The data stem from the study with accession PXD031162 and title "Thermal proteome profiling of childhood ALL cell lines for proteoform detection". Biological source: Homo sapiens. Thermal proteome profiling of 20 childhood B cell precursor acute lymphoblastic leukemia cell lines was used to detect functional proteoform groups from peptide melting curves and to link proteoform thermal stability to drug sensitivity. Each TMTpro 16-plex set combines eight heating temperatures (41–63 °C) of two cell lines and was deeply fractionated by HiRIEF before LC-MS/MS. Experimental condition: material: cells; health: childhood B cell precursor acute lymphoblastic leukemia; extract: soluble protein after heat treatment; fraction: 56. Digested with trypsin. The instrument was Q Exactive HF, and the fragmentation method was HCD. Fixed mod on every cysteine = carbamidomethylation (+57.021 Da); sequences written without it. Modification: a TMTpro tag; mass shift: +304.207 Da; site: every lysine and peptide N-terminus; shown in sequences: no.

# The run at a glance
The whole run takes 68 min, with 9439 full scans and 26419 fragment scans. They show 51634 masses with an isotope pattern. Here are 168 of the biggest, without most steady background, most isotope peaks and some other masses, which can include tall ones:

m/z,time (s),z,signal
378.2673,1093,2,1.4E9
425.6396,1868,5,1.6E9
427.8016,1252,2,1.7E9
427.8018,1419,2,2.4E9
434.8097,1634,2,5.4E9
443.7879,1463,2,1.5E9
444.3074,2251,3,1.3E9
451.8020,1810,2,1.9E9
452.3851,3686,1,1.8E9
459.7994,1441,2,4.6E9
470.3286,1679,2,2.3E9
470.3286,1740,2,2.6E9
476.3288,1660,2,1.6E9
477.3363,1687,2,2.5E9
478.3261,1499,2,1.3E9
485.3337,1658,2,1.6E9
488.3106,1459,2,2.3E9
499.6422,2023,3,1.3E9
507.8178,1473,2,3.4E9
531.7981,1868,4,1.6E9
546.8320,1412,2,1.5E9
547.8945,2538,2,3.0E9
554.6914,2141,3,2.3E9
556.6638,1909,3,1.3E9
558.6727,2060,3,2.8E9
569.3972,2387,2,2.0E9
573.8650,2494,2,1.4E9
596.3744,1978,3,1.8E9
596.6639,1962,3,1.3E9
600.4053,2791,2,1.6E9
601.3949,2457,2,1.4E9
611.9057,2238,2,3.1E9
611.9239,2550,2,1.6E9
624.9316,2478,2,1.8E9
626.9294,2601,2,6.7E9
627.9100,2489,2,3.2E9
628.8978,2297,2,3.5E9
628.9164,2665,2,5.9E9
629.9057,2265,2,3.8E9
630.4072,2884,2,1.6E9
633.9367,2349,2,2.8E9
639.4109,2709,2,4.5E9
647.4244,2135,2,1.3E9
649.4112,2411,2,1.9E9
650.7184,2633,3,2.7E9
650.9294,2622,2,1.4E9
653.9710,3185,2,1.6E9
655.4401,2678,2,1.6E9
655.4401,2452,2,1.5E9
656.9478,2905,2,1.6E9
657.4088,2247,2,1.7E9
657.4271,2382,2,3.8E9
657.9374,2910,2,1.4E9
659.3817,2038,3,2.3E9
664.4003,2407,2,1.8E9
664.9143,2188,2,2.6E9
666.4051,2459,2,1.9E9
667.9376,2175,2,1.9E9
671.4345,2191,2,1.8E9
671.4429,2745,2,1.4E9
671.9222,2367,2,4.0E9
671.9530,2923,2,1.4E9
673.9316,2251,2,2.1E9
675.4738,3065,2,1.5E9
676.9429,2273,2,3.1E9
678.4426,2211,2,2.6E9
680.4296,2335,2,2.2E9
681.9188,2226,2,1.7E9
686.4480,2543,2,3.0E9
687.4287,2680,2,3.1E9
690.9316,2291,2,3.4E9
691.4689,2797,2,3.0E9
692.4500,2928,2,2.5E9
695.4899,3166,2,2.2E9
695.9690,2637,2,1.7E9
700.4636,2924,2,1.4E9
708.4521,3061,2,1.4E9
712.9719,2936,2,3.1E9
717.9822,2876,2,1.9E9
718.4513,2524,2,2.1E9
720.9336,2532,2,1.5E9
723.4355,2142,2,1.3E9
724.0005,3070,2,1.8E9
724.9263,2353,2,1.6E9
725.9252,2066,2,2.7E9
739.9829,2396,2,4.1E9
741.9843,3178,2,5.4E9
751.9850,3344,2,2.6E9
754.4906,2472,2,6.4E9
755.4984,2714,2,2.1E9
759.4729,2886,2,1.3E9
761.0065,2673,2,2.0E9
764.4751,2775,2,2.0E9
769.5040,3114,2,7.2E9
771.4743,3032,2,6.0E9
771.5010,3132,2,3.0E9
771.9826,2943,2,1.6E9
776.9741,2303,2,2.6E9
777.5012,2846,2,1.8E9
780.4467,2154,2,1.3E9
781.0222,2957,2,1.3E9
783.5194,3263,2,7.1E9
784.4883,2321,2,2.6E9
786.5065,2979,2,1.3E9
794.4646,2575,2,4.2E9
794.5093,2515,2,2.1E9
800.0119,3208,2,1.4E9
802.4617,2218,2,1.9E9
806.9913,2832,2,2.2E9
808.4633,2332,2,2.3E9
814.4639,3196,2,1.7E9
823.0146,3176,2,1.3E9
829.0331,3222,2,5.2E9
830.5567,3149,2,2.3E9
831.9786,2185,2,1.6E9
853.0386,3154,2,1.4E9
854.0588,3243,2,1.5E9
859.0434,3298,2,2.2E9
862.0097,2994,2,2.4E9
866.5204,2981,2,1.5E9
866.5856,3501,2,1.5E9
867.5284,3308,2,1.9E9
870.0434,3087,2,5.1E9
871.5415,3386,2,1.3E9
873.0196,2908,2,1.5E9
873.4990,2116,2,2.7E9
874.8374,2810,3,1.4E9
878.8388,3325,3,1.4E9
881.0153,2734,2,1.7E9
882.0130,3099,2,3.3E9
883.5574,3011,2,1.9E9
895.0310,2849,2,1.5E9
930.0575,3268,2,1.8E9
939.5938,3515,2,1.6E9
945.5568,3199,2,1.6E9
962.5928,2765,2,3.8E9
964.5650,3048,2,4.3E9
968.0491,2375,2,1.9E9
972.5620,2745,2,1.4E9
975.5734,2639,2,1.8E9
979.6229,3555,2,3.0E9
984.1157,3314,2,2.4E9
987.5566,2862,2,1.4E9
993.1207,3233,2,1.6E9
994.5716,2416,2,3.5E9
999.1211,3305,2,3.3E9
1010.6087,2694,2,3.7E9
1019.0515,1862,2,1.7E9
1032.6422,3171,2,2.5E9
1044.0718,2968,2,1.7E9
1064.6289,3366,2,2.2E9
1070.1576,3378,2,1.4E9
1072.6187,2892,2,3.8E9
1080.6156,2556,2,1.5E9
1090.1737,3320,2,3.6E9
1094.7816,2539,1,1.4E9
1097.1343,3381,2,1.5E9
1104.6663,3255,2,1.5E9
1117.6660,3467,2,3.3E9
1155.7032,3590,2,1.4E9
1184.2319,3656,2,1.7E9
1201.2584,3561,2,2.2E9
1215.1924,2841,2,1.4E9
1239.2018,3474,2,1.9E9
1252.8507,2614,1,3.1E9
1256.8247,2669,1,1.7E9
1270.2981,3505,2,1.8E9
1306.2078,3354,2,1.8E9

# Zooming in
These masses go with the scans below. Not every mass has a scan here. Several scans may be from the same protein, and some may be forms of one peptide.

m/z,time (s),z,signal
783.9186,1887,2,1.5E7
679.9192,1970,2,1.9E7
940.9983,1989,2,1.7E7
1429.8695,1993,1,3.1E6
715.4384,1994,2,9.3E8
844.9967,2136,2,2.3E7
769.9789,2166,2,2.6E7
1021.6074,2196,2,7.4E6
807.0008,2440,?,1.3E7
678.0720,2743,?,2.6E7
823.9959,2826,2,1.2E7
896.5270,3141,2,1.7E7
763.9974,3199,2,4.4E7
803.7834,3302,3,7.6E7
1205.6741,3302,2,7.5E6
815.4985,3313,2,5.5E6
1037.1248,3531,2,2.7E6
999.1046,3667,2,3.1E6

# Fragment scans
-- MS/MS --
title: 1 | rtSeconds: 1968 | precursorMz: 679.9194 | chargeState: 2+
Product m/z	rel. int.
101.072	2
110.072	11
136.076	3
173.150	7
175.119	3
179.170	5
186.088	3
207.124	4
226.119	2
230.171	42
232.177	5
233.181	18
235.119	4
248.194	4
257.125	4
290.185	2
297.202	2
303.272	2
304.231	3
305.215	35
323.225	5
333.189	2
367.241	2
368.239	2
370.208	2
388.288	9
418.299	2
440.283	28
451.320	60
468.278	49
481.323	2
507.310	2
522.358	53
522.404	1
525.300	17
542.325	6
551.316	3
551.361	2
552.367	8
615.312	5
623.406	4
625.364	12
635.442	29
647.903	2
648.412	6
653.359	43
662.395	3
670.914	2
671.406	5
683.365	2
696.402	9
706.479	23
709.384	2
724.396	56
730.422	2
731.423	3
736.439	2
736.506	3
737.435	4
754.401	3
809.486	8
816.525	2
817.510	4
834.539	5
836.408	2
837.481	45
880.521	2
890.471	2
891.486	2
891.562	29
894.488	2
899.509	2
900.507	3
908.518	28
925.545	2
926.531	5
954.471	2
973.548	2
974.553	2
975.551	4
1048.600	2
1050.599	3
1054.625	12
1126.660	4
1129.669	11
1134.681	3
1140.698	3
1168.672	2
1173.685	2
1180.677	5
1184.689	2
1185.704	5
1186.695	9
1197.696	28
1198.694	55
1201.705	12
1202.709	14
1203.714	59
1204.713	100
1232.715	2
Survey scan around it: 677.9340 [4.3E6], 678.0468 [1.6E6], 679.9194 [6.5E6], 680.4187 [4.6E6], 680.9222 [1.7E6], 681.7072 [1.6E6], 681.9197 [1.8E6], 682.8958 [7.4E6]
Sequence: YGQALAK (0.99)
Protein: Transketolase (TKT, P29401)
Fragment assignments: {"y1": 451.320, "b4": 724.396, "y2": 522.358, "b1": 468.278, "b5": 837.481, "b3": 653.359, "intact tag": 305.215, "y3": 635.442, "y6": 891.562, "b6": 908.518, "a1": 440.283, "y4": 706.479, "b2": 525.300, "a3": 625.364, "a4": 696.402, "a5": 809.486, "y5": 834.539, "prec-NH3^2": 671.406, "internal GQA": 257.125, "y5-NH3": 817.510, "imm Y": 136.076, "internal GQ": 186.088, "prec-H2O^2": 670.914, "imm Q": 101.072, "b6-NH3": 891.486, "a6": 880.521, "internal GQAL": 370.208}

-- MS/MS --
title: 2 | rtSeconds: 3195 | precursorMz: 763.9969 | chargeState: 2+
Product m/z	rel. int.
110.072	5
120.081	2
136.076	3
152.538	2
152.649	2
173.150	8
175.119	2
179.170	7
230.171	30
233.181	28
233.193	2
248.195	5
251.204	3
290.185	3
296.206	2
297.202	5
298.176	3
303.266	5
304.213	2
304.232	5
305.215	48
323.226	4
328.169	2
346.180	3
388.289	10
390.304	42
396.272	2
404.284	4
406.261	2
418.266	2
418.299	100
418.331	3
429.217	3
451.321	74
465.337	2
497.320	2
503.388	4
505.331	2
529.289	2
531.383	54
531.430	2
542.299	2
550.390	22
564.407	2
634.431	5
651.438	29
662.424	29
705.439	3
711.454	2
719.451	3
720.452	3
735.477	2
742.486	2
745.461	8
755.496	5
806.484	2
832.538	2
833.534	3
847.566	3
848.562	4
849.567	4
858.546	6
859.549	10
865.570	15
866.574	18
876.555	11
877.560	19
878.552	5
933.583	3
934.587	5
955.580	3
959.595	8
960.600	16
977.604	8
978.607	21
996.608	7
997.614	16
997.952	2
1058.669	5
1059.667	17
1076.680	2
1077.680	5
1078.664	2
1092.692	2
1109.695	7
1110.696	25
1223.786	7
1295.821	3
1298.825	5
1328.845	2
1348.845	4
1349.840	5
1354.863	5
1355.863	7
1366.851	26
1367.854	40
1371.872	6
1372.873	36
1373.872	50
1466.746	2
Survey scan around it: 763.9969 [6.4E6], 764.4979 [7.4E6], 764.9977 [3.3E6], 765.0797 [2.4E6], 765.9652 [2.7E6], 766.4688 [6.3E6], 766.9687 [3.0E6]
Sequence: ILMTLTVK (0.95)
Protein: 1-phosphatidylinositol 4,5-bisphosphate phosphodiesterase gamma-2 (PLCG2, P16885)
Fragment assignments: {"b1": 418.299, "y1": 451.321, "b2": 531.383, "intact tag": 305.215, "a1": 390.304, "y3": 651.438, "b3": 662.424, "y2": 550.390, "y6-H2O": 978.607, "y5": 865.570, "b5": 876.555, "b6": 977.604, "b6-H2O": 959.595, "b4-H2O": 745.461, "y7": 1109.695, "y6": 996.608, "b5-H2O": 858.546, "b7-H2O": 1058.669, "a3": 634.431, "a2": 503.388, "a5": 848.562, "internal LMT": 346.180, "y5-H2O": 847.566, "internal LMT-H2O": 328.169, "b7": 1076.680}

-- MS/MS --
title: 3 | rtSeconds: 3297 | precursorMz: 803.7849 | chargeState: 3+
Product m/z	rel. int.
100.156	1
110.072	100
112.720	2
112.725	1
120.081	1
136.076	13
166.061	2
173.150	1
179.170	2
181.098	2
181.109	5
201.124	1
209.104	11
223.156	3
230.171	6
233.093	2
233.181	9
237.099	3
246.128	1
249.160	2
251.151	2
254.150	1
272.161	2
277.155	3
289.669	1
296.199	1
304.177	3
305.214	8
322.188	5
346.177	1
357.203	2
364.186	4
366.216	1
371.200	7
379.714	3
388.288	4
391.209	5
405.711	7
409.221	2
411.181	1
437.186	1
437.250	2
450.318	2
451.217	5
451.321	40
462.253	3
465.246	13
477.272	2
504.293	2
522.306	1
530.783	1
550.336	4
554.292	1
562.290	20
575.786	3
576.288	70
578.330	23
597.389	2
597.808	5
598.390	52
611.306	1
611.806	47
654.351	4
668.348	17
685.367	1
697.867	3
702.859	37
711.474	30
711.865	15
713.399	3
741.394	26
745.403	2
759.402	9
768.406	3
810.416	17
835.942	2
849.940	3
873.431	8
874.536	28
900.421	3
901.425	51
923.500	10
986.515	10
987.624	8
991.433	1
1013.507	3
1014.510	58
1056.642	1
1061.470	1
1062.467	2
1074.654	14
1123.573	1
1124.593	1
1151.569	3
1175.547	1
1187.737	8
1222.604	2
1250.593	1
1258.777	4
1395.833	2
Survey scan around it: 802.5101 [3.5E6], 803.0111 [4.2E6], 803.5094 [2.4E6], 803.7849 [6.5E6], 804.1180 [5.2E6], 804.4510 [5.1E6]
Sequence: CIYCIHALSLYLFK (0.99)
Protein: Ras GTPase-activating-like protein IQGAP1 (IQGAP1, P46940)
Fragment assignments: {"imm H": 110.072, "b6^2": 576.288, "b5": 1014.510, "y2": 598.390, "b4": 901.425, "b7^2": 611.806, "y1": 451.321, "b9-H2O^2": 702.859, "y3": 711.474, "y4": 874.536, "b3": 741.394, "b2": 578.330, "b8^2": 668.348, "b9^2": 711.865, "y6": 1074.654, "b1": 465.246, "imm Y": 136.076, "internal HA": 209.104, "a5": 986.515, "b10-H2O^2": 759.402, "y5": 987.624, "a4": 873.431, "y7": 1187.737, "intact tag": 305.214, "internal IHA": 322.188, "internal HA-CO": 181.109, "y8": 1258.777, "internal SLY": 364.186, "a2": 550.336, "b6": 1151.569, "internal IH-CO": 223.156, "b11^2": 849.940, "internal IY": 277.155, "a3": 713.399, "b10^2": 768.406, "a1": 437.250, "internal IH": 251.151, "y9": 1395.833, "internal ALS": 272.161, "internal IY-CO": 249.160, "internal HALS": 409.221, "b7": 1222.604, "internal LSLY": 477.272, "internal LS": 201.124, "a6": 1123.573, "internal SLY-H2O": 346.177, "y6-H2O": 1056.642, "internal ALS-H2O": 254.150, "internal CIH": 411.181, "imm F": 120.081, "internal IYC": 437.186}

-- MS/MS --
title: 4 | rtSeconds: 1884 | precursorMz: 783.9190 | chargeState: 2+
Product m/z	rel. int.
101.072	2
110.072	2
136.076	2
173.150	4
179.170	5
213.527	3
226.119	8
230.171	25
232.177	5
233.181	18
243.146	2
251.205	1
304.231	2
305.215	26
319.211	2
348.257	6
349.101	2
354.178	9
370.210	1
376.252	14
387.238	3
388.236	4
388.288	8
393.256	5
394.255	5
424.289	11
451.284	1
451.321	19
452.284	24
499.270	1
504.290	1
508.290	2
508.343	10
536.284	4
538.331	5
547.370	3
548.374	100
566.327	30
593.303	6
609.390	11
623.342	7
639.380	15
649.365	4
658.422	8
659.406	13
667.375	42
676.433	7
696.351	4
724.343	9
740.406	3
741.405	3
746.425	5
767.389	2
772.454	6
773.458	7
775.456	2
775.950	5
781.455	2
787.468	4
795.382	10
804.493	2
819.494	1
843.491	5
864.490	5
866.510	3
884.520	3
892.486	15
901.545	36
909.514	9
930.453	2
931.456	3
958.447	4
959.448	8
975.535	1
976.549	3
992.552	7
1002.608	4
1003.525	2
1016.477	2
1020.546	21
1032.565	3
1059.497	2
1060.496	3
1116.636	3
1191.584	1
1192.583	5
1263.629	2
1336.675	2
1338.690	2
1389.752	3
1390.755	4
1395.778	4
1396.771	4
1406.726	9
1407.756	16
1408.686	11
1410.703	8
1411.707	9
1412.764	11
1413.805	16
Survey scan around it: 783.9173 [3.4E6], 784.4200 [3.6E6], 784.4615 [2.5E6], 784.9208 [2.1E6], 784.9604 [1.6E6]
Sequence: ACGMAYTGK (0.90)
Protein: Transketolase (TKT, P29401) (or a close relative)
Fragment assignments: {"intact tag": 305.215, "y1": 451.321, "b1": 376.252, "y3": 609.390, "y2": 508.343, "b5": 795.382, "b4": 724.343, "y4": 772.454, "a1": 348.257, "b3": 593.303, "y5": 843.491, "a4": 696.351, "b2": 536.284, "b6": 958.447, "a6": 930.453, "a5": 767.389, "b7": 1059.497, "imm Y": 136.076, "a2": 508.290, "y8": 1191.584}

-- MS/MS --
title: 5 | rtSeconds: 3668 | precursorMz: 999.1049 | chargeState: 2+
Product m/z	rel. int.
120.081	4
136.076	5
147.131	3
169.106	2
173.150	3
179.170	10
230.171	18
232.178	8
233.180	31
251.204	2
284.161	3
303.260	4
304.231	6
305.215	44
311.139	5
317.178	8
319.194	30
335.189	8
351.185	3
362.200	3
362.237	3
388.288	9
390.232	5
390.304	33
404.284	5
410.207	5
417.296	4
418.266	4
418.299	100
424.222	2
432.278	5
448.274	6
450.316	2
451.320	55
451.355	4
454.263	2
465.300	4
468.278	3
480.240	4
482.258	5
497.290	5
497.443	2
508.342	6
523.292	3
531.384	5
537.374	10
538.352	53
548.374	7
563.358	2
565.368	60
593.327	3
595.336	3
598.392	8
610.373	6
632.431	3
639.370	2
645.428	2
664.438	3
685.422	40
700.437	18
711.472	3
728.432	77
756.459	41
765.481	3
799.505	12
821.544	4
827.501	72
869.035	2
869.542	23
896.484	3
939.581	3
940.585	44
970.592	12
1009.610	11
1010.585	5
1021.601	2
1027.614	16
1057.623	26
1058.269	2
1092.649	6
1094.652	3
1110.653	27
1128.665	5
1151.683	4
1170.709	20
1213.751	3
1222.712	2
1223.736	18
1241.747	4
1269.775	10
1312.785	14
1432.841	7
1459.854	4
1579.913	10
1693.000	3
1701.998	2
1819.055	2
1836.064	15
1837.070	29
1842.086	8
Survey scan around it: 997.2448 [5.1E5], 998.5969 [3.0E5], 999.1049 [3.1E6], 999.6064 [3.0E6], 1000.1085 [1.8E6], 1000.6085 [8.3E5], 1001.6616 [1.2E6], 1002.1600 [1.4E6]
Sequence: LFYVLSTLAFSK (0.99)
Protein: Fanconi anemia group D2 protein (FANCD2, Q9BXW9)
Fragment assignments: {"b1": 418.299, "b3": 728.432, "b4": 827.501, "b2": 565.368, "y1": 451.320, "y2": 538.352, "intact tag": 305.215, "b5": 940.585, "y4": 756.459, "y3": 685.422, "a1": 390.304, "b7-H2O": 1110.653, "y7": 1057.623, "y5": 869.542, "y8": 1170.709, "b8-H2O": 1223.736, "a3": 700.437, "b6": 1027.614, "b9": 1312.785, "a4": 799.505, "y6": 970.592, "b6-H2O": 1009.610, "a2": 537.374, "y11": 1579.913, "y9": 1269.775, "y10": 1432.841, "b7": 1128.665, "internal FYV": 410.207, "imm Y": 136.076, "internal FY": 311.139, "b8": 1241.747, "imm F": 120.081, "b10": 1459.854, "a8": 1213.751, "internal FYVL": 523.292}

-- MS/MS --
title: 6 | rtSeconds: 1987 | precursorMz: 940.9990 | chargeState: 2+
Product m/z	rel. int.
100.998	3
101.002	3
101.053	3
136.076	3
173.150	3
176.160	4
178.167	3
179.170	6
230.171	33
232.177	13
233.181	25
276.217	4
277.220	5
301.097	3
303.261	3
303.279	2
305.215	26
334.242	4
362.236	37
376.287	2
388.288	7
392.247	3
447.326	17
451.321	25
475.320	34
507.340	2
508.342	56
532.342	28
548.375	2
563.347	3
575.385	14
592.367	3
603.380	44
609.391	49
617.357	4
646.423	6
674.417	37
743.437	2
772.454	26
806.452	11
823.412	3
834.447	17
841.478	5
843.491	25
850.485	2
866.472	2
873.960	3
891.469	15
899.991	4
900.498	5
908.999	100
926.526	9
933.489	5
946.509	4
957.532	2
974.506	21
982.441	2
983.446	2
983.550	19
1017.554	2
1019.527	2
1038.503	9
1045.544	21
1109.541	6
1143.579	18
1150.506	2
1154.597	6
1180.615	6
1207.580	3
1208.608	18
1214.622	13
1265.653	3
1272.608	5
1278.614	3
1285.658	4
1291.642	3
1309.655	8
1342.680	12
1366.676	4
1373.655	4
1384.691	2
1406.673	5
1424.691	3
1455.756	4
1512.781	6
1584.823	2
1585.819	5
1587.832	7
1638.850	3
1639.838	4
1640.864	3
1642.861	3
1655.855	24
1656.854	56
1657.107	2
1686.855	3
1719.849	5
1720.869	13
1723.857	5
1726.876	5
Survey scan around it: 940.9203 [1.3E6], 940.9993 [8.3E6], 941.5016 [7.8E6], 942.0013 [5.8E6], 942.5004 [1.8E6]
Relative to scan 4, this peptide measures about 314.16 Da heavier. Recurring here: scan 4's y1, y2, y3, y4 and y5. Moved by the same mass: scan 4's b4 to 1038.503 (b8 here), b5 to 1109.541 (b9 here), b6 to 1272.608 (b10 here), b7 to 1373.655 (b11 here).
Sequence: GLGAACGM[+15.9949]AYTGK (0.99)
Protein: Transketolase (TKT, P29401)
Fragment assignments: {"prec-CH4SO^2": 908.999, "y2": 508.342, "y3": 609.391, "b4": 603.380, "b5": 674.417, "b1": 362.236, "b2": 475.320, "b3": 532.342, "y4": 772.454, "intact tag": 305.215, "y1": 451.321, "y5": 843.491, "b8-CH4SO": 974.506, "b9-CH4SO": 1045.544, "y7-CH4SO": 983.550, "y8-CH4SO": 1143.579, "b10-CH4SO": 1208.608, "b6": 834.447, "a2": 447.326, "b7": 891.469, "a4": 575.385, "y9-CH4SO": 1214.622, "y11-CH4SO": 1342.680, "a6": 806.452, "b8": 1038.503, "y6-CH4SO": 926.526, "b11-CH4SO": 1309.655, "a5": 646.423, "b9": 1109.541, "y11": 1406.673, "b10": 1272.608, "y10-CH4SO": 1285.658, "b11": 1373.655, "y12-CH4SO": 1455.756, "b12-CH4SO": 1366.676, "a1": 334.242, "imm Y": 136.076, "y8": 1207.580, "y9": 1278.614, "y3-NH3": 592.367}

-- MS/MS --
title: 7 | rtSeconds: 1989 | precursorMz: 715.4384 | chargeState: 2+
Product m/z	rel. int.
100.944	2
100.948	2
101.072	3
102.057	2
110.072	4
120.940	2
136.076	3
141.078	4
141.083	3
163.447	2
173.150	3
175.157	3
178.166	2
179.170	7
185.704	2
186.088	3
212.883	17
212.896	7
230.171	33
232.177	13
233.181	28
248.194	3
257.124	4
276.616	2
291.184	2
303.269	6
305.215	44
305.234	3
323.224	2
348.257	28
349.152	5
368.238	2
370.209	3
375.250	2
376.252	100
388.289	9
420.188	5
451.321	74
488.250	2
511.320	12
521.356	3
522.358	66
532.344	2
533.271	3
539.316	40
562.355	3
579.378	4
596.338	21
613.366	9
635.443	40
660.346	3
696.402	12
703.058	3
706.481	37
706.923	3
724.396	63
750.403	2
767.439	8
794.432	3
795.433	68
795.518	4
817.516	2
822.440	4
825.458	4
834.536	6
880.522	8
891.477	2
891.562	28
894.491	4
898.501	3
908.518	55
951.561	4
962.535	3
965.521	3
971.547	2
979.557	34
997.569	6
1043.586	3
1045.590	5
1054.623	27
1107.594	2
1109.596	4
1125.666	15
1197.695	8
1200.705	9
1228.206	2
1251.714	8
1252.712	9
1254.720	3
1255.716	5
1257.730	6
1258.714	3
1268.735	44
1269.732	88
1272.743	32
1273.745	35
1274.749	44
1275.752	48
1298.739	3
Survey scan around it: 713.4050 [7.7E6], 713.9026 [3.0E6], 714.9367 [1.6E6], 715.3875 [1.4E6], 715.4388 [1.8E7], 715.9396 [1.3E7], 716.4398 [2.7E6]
Relative to scan 1, this peptide measures about 71.04 Da heavier. Recurring here: that scan's y1, y2, y3, y4, y5 and y6. Shifted by that mass: scan 1's b1 to 539.316 (b2 here), b2 to 596.338 (b3 here), b3 to 724.396 (b4 here), b4 to 795.433 (b5 here), b5 to 908.518 (b6 here).
Sequence: AYGQALAK (0.99)
Protein: Transketolase (TKT, P29401)
Fragment assignments: {"b1": 376.252, "y1": 451.321, "b5": 795.433, "y2": 522.358, "b4": 724.396, "b6": 908.518, "intact tag": 305.215, "b2": 539.316, "y3": 635.443, "y4": 706.481, "b7": 979.557, "y6": 891.562, "a1": 348.257, "y7": 1054.623, "b3": 596.338, "a2": 511.320, "a4": 696.402, "a5": 767.439, "a6": 880.522, "y5": 834.536, "internal YGQ": 349.152, "internal YGQA": 420.188, "internal GQA": 257.124, "a7": 951.561, "prec-NH3^2": 706.923, "imm Y": 136.076, "b7-NH3": 962.535, "imm Q": 101.072, "internal GQ": 186.088, "internal GQAL": 370.209, "y5-NH3": 817.516}

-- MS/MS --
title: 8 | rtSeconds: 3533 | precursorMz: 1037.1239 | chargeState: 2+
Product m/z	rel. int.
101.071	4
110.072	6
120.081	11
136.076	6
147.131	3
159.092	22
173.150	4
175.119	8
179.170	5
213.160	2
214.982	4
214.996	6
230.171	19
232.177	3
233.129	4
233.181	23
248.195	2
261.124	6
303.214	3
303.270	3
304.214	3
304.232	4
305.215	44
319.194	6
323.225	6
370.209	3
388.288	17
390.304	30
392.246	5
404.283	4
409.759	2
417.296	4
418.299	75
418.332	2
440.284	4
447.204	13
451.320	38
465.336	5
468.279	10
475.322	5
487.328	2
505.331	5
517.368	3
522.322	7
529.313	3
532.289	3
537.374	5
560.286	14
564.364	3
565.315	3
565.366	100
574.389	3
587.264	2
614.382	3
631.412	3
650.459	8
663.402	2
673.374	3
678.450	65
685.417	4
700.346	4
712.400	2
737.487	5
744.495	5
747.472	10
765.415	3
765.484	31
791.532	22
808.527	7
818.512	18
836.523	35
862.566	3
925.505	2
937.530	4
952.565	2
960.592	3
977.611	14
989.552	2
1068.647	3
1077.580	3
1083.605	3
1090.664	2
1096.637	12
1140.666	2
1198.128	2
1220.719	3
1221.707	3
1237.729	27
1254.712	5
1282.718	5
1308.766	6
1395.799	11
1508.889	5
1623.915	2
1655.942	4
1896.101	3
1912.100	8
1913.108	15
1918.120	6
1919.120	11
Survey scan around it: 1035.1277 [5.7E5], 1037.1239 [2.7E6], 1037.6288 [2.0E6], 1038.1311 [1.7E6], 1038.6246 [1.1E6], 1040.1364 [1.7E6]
Sequence: IFISAPYWLINK (0.99)
Protein: Intermembrane lipid transfer protein VPS13D (VPS13D, Q5THJ4)
Fragment assignments: {"b2": 565.366, "b1": 418.299, "b3": 678.450, "intact tag": 305.215, "y1": 451.320, "b5": 836.523, "b4": 765.484, "a1": 390.304, "y7": 1237.729, "imm W": 159.092, "y4": 791.532, "b5-H2O": 818.512, "internal PYWL": 560.286, "y5": 977.611, "internal PYW": 447.204, "b7": 1096.637, "b9": 1395.799, "imm F": 120.081, "b4-H2O": 747.472, "a3": 650.459, "a5": 808.527, "y8": 1308.766, "internal PY": 261.124, "imm Y": 136.076, "b10": 1508.889, "a4": 737.487, "a2": 537.374, "b8": 1282.718, "y11": 1655.942, "internal PY-CO": 233.129, "internal PYWLI": 673.374, "a7": 1068.647, "y5-NH3": 960.592, "y6": 1140.666}

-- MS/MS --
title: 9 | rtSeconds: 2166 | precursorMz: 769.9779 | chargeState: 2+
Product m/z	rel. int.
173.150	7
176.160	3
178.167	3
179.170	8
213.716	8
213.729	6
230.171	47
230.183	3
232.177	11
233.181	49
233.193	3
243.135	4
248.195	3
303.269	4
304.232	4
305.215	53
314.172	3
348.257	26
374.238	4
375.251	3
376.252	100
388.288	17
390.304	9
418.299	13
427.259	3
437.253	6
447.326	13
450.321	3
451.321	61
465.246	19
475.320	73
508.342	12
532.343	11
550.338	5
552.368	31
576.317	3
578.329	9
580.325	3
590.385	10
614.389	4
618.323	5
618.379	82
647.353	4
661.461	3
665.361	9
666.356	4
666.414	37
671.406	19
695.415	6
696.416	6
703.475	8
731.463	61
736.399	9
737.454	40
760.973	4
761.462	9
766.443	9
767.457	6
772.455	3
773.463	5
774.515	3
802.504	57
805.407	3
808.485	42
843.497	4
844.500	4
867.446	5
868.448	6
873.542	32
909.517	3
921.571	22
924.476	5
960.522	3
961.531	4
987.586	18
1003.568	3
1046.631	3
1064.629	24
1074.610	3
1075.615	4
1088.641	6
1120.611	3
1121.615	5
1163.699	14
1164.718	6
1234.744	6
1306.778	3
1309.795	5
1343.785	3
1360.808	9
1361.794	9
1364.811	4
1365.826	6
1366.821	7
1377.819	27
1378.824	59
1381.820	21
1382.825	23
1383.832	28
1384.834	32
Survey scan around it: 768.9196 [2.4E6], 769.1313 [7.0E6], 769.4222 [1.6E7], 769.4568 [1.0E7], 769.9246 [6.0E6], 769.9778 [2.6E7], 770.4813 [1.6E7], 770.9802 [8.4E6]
Sequence: AVE[+14.0157]LAANTK (0.90)
Protein: Transketolase (TKT, P29401)
Fragment assignments: {"b1": 376.252, "b3": 618.379, "b2": 475.320, "y1": 451.321, "b4": 731.463, "b5": 802.504, "intact tag": 305.215, "y5": 808.485, "y4": 737.454, "y3": 666.414, "b6": 873.542, "y2": 552.368, "a1": 348.257, "y7": 1064.629, "y6": 921.571, "b7": 987.586, "y8": 1163.699, "a2": 447.326, "a3": 590.385, "prec-NH3^2": 761.462, "internal VE[+14.0157]": 243.135, "prec-H2O^2": 760.973, "internal VE[+14.0157]LA": 427.259}

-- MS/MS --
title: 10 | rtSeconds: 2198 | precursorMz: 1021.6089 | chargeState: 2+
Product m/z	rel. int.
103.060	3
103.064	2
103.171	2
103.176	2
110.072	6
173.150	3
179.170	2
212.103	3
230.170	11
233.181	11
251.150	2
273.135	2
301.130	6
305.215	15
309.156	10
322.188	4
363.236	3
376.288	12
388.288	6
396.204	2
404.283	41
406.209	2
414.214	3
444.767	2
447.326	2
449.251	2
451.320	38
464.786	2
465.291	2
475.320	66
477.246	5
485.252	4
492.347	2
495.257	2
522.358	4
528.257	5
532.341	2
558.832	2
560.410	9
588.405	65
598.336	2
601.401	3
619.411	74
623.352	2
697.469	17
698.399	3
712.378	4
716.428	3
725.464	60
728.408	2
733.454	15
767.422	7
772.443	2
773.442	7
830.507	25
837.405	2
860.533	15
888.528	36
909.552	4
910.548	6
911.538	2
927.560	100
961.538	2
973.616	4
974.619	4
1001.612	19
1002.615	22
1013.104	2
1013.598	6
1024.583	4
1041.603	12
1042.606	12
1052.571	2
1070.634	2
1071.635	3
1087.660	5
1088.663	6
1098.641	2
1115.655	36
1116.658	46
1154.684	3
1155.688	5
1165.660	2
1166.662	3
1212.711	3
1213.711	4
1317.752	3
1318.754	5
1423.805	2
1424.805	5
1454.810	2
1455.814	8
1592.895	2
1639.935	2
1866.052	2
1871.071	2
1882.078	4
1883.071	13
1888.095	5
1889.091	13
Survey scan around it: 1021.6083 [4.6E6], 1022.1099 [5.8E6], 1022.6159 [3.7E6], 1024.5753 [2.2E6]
Sequence: VAIHYINPPNPAK (0.99)
Protein: mRNA export factor RAE1 (RAE1, P78406)
Fragment assignments: {"y6": 927.560, "y3": 619.411, "b2": 475.320, "b3": 588.405, "b4": 725.464, "b7 13C": 1116.658, "b1": 404.283, "y1": 451.320, "b7": 1115.655, "b5": 888.528, "y5": 830.507, "b6 13C": 1002.615, "b6": 1001.612, "a4": 697.469, "y4": 733.454, "a5": 860.533, "intact tag": 305.215, "y7 13C": 1042.606, "a1": 376.288, "y7": 1041.603, "internal NPP": 309.156, "a3": 560.410, "imm H": 110.072, "internal HY": 301.130, "a7 13C": 1088.663, "internal HYIN": 528.257, "internal PPNPA": 477.246, "a7": 1087.660, "internal AIH": 322.188, "y2": 522.358, "a6 13C": 974.619, "y7-NH3": 1024.583, "internal AIHY": 485.252, "a6": 973.616, "internal NP": 212.103, "y3-H2O": 601.401, "y4-NH3": 716.428, "internal IHY": 414.214, "b8": 1212.711, "y9": 1317.752, "y8": 1154.684, "internal HY-CO": 273.135, "a2": 447.326, "y10": 1454.810, "b10": 1423.805, "internal IH": 251.150, "internal PPNP": 406.209}

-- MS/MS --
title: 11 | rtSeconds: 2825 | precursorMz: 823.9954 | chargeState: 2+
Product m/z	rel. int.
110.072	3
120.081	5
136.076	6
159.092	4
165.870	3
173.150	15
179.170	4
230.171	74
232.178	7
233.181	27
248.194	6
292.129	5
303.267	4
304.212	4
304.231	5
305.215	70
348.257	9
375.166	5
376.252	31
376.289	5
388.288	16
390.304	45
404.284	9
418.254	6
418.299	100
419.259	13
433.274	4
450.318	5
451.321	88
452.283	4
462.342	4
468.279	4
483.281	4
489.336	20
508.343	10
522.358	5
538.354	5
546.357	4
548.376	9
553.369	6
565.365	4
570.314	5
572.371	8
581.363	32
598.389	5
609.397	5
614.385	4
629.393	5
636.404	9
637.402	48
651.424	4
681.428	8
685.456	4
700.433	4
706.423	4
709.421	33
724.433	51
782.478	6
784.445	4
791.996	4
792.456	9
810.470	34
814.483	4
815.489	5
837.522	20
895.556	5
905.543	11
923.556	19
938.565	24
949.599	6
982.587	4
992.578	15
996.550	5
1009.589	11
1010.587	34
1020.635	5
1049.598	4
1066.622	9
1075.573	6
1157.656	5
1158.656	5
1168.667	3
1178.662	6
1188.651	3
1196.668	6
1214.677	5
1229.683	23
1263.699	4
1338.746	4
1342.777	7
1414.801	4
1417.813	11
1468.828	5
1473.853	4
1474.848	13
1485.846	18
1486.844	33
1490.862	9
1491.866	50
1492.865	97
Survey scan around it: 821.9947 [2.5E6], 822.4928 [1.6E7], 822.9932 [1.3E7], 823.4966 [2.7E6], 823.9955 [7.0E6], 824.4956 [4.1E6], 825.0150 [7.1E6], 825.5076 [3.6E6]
Sequence: IYQTLSWK (0.99)
Protein: Poly(A)-specific ribonuclease PARN (PARN, O95453)
Fragment assignments: {"b1": 418.299, "y1": 451.321, "intact tag": 305.215, "y3": 724.433, "y2": 637.402, "a1": 390.304, "b4": 810.470, "b6": 1010.587, "b3": 709.421, "b2": 581.363, "y5": 938.565, "y7": 1229.683, "y4": 837.522, "b5": 923.556, "b6-H2O": 992.578, "y4^2": 419.259, "b5-H2O": 905.543, "b4-H2O": 792.456, "y6": 1066.622, "a3": 681.428, "b7-H2O": 1178.662, "a4": 782.478, "imm Y": 136.076, "a2": 553.369, "b7": 1196.668, "internal YQ": 292.129, "a5": 895.556, "y6-NH3": 1049.598, "imm W": 159.092, "y3-H2O": 706.423, "a6": 982.587, "a7": 1168.667}

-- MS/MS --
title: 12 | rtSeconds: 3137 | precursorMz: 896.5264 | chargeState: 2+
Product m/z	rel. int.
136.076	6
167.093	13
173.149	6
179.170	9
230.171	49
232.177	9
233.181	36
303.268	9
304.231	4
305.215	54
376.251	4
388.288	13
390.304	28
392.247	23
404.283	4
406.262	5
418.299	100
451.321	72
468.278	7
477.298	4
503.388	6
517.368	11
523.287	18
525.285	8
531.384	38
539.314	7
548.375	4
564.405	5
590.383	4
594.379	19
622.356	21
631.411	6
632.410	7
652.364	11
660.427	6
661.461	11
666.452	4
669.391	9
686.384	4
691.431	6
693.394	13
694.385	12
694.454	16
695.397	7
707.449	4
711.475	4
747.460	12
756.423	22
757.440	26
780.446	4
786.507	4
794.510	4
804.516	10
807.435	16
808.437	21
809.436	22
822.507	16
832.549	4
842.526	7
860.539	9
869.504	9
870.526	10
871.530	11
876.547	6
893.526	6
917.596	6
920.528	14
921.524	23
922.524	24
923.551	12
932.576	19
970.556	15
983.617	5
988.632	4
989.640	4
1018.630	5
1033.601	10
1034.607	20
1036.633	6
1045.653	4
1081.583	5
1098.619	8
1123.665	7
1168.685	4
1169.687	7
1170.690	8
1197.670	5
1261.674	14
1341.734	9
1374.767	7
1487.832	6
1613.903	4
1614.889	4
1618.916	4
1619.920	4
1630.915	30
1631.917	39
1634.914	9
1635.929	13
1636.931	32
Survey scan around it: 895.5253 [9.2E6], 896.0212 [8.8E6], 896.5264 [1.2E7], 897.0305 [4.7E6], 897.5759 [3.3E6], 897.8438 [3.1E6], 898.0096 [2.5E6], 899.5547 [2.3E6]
Against scan 11, the neutral mass is about 145.06 Da heavier. Shared peaks include scan 11's b1 and y1. Shifted by that mass: that scan's b7 to 1341.734 (b8 here), y3 to 869.504 (y4 here), y7 to 1374.767 (y8 here).
Sequence: LIYQTLSW[+31.9898]K (0.90)
Protein: Poly(A)-specific ribonuclease PARN (PARN, O95453)
Fragment assignments: {"b1": 418.299, "y1": 451.321, "intact tag": 305.215, "b2": 531.384, "a1": 390.304, "y3": 756.423, "b4": 822.507, "b3": 694.454, "y5": 970.556, "y7": 1261.674, "b5": 923.551, "y2-NH3": 652.364, "y2": 669.391, "y4": 869.504, "b8": 1341.734, "y6": 1098.619, "y8": 1374.767, "b7": 1123.665, "imm Y": 136.076, "a2": 503.388, "b6": 1036.633, "b6-H2O": 1018.630, "y6-NH3": 1081.583, "a3": 666.452, "a4": 794.510}

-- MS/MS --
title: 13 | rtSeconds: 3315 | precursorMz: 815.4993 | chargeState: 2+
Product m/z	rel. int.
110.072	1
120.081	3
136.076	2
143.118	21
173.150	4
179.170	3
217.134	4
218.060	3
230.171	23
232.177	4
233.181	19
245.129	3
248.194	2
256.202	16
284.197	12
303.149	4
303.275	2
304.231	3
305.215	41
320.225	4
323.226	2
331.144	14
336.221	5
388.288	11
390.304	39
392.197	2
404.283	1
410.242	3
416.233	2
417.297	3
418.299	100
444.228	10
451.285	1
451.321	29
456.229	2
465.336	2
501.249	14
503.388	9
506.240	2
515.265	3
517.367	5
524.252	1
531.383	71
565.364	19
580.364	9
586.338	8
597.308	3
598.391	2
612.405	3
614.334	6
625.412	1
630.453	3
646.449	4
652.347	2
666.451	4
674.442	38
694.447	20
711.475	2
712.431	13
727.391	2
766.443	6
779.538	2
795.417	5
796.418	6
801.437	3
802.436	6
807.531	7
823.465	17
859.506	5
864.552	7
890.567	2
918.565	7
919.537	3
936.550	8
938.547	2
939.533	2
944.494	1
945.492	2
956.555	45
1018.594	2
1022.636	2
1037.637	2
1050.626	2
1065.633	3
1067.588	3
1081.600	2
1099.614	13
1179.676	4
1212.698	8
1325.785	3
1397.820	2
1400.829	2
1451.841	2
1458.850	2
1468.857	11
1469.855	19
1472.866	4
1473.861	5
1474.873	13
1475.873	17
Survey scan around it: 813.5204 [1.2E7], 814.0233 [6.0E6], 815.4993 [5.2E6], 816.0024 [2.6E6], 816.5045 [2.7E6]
Sequence: LIE[+14.0157]PFFNK (0.90)
Protein: Poly(A)-specific ribonuclease PARN (PARN, O95453)
Fragment assignments: {"b1": 418.299, "b2": 531.383, "y5": 956.555, "intact tag": 305.215, "a1": 390.304, "b3": 674.442, "y1": 451.321, "y2": 565.364, "y6": 1099.614, "y3": 712.431, "a2": 503.388, "y7": 1212.698, "b5": 918.565, "y4": 859.506, "a3": 646.449, "internal PF-CO": 217.134, "b7": 1179.676, "imm F": 120.081, "internal PF": 245.129, "b6": 1065.633, "a5": 890.567, "y5-NH3": 939.533, "a6": 1037.637, "internal PFF": 392.197, "internal PFFN": 506.240, "y6-H2O": 1081.600}

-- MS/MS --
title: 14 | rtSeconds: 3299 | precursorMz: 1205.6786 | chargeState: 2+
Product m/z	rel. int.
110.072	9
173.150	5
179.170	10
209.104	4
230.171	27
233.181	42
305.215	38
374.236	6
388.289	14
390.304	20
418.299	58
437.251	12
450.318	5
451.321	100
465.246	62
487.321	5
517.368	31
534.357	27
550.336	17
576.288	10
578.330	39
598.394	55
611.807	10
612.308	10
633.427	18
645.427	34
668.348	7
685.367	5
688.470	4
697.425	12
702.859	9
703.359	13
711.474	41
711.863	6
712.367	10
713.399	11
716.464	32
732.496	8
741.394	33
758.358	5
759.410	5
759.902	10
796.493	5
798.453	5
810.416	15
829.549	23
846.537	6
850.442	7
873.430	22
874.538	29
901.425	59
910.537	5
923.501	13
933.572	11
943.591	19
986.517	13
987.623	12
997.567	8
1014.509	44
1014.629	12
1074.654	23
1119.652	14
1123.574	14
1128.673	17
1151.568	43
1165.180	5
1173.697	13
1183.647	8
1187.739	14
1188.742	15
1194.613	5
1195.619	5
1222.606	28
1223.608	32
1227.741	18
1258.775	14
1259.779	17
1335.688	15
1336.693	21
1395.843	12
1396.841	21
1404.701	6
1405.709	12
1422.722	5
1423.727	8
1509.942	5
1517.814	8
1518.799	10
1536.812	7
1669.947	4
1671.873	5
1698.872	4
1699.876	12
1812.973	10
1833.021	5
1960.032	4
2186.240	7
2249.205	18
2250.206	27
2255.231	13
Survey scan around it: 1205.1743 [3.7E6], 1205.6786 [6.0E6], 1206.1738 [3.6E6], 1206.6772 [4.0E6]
Sequence: CIYCIHALSLYLFK as its M+1 isotope (0.99)
Protein: Ras GTPase-activating-like protein IQGAP1 (IQGAP1, P46940)
Fragment assignments: {"y1": 451.321, "b1": 465.246, "b4": 901.425, "y2": 598.394, "b5": 1014.509, "b6": 1151.568, "y3": 711.474, "b2": 578.330, "intact tag": 305.215, "b3": 741.394, "b7 13C": 1223.608, "y4": 874.538, "b7": 1222.606, "y6": 1074.654, "a4": 873.430, "y9 13C": 1396.841, "b8 13C": 1336.693, "a2": 550.336, "y8 13C": 1259.779, "y7 13C": 1188.742, "b8": 1335.688, "a6": 1123.574, "y8": 1258.775, "y7": 1187.739, "b9-H2O^2 13C": 703.359, "a5": 986.517, "y5": 987.623, "b9-H2O 13C": 1405.709, "a1": 437.251, "b11 13C": 1699.876, "y9": 1395.843, "a3": 713.399, "b9^2 13C": 712.367, "b7^2 13C": 612.308, "b7^2": 611.807, "imm H": 110.072, "b9-H2O^2": 702.859, "b9 13C": 1423.727, "b8^2": 668.348, "b9-H2O": 1404.701, "b9^2": 711.863, "b9": 1422.722, "a7 13C": 1195.619, "a7": 1194.613, "b11": 1698.872, "internal HA": 209.104}

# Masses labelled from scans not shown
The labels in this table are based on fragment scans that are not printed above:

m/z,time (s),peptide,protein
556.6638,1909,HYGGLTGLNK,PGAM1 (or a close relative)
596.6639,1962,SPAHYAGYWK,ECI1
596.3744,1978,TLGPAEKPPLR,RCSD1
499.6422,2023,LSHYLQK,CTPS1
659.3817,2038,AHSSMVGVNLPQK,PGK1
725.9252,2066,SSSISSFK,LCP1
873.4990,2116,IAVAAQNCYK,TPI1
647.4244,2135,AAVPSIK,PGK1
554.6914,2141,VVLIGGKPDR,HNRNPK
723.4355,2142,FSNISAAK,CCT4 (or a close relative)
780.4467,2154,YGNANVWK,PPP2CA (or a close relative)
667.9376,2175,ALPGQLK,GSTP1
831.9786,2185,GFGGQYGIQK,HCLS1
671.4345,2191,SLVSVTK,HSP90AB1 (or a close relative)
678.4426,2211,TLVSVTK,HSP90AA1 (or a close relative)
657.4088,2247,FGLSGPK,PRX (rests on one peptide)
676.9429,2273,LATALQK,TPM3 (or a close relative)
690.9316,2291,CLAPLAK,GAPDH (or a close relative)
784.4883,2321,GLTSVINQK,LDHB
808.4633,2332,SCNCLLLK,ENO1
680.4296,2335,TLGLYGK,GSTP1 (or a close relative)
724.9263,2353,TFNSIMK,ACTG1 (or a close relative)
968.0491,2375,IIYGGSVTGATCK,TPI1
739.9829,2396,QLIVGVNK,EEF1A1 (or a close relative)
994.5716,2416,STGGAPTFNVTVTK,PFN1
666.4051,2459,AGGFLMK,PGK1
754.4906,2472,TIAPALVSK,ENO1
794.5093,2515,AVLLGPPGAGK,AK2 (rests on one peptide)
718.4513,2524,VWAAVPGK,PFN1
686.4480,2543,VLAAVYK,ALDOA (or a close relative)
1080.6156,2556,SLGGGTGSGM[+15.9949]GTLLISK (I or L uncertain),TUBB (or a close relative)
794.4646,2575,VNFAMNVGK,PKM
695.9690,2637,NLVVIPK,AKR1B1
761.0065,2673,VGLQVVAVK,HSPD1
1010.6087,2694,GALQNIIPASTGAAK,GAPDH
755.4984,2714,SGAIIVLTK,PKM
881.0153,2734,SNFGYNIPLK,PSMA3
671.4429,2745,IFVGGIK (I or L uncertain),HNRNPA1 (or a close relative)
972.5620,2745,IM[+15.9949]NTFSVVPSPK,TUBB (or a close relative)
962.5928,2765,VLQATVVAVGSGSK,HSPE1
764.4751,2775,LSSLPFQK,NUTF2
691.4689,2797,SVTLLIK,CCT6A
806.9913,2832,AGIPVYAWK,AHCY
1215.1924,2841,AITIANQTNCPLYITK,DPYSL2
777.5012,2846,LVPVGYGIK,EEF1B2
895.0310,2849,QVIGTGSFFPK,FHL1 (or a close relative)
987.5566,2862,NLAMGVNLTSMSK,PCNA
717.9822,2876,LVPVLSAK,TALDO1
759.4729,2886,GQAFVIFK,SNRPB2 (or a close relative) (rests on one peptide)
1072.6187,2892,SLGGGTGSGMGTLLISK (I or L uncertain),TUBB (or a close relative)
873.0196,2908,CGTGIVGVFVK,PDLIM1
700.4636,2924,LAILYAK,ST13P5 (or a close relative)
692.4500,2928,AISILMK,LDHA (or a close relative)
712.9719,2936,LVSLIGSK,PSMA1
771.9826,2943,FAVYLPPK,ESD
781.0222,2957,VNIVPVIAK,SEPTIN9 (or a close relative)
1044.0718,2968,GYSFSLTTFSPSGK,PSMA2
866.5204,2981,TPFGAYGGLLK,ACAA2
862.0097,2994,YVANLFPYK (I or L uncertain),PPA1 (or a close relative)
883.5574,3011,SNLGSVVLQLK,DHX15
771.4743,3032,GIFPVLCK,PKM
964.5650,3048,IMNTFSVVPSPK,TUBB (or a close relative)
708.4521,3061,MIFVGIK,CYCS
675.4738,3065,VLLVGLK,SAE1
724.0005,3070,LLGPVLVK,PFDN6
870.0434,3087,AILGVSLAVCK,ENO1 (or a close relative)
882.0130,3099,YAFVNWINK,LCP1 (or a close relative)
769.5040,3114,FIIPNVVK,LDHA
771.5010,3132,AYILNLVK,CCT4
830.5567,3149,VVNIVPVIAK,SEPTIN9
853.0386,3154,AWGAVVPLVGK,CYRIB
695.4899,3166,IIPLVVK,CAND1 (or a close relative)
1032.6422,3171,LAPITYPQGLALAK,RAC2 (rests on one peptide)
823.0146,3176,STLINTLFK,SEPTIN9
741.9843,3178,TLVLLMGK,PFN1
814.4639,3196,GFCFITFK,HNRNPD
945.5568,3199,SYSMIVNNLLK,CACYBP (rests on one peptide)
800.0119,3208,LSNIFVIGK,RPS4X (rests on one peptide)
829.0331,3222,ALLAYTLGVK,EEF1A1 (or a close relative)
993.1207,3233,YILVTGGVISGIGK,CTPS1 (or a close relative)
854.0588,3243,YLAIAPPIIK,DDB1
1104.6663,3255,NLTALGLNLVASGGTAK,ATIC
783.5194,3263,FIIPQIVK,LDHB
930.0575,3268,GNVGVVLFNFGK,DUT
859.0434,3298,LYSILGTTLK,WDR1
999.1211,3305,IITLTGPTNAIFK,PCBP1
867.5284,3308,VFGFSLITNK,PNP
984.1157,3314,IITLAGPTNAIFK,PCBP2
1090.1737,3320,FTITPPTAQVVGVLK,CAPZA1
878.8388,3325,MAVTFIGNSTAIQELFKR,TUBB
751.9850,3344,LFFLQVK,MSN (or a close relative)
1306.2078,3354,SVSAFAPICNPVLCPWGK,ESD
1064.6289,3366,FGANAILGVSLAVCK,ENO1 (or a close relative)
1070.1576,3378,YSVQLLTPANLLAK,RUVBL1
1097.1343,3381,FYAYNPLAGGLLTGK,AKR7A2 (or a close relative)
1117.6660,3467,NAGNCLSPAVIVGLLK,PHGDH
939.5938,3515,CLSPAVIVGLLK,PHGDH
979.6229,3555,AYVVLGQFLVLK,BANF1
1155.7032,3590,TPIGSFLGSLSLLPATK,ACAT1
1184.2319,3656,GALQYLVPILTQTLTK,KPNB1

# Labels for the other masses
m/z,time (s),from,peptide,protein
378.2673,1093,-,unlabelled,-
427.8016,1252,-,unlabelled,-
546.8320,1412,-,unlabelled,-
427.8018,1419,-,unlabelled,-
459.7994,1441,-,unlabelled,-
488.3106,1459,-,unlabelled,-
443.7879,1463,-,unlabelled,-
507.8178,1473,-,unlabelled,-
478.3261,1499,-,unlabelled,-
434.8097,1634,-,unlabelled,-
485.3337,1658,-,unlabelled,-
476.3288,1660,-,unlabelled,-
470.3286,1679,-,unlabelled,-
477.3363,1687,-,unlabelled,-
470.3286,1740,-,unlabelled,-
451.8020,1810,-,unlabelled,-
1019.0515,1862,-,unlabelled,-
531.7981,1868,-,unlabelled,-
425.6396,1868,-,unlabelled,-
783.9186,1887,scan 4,ACGMAYTGK,TKT (or a close relative)
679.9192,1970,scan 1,YGQALAK,TKT
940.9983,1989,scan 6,GLGAACGM[+15.9949]AYTGK,TKT
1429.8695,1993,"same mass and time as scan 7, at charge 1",AYGQALAK,TKT
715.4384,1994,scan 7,AYGQALAK,TKT
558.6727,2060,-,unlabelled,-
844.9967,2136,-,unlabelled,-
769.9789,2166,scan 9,AVE[+14.0157]LAANTK,TKT
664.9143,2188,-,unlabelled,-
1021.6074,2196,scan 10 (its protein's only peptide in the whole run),VAIHYINPPNPAK,RAE1 (rests on one peptide)
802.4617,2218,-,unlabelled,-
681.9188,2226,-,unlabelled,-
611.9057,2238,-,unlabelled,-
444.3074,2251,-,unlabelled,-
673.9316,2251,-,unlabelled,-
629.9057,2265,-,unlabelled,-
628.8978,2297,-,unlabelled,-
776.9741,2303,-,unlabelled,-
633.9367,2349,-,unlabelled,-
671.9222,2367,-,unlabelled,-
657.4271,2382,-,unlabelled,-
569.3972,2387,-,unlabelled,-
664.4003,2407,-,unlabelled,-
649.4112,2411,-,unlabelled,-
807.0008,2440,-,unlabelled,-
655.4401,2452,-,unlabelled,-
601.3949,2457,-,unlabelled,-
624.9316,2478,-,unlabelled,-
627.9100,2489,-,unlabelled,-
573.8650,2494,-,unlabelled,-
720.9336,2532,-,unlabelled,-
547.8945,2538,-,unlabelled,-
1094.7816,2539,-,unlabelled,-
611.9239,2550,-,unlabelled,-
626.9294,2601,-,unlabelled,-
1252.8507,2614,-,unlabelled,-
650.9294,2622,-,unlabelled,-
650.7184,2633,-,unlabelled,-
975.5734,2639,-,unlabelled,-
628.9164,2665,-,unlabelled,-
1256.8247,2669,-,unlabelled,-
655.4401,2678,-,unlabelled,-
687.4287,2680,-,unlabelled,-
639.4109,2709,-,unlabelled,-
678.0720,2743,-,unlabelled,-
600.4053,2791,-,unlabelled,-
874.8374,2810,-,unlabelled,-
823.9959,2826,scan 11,IYQTLSWK,PARN
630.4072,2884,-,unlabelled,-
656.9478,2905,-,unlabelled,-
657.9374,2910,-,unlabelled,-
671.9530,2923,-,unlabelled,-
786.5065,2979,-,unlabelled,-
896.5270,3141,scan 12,LIYQTLSW[+31.9898]K,PARN
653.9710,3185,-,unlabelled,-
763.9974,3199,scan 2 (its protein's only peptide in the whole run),ILMTLTVK,PLCG2 (rests on one peptide)
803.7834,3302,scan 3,CIYCIHALSLYLFK,IQGAP1
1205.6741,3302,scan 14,CIYCIHALSLYLFK as its M+1 isotope,IQGAP1
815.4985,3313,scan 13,LIE[+14.0157]PFFNK,PARN
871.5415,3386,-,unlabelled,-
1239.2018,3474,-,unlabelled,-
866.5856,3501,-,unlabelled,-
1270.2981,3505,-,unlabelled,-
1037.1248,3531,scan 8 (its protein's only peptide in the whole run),IFISAPYWLINK,VPS13D (rests on one peptide)
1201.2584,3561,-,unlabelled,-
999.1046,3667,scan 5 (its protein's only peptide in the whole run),LFYVLSTLAFSK,FANCD2 (rests on one peptide)
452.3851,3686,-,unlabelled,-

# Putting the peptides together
- Scans 1, 4, 6, 7 and 9: 5 peptides of Transketolase (TKT, P29401). These scans cover residues 128-140, 320-327 and 457-465 of its 623 residues. 1 of the peptides could also come from a close relative.
- Scans 11, 12 and 13: 3 peptides of Poly(A)-specific ribonuclease PARN (PARN, O95453). These scans cover residues 212-220 and 414-421 of its 639 residues.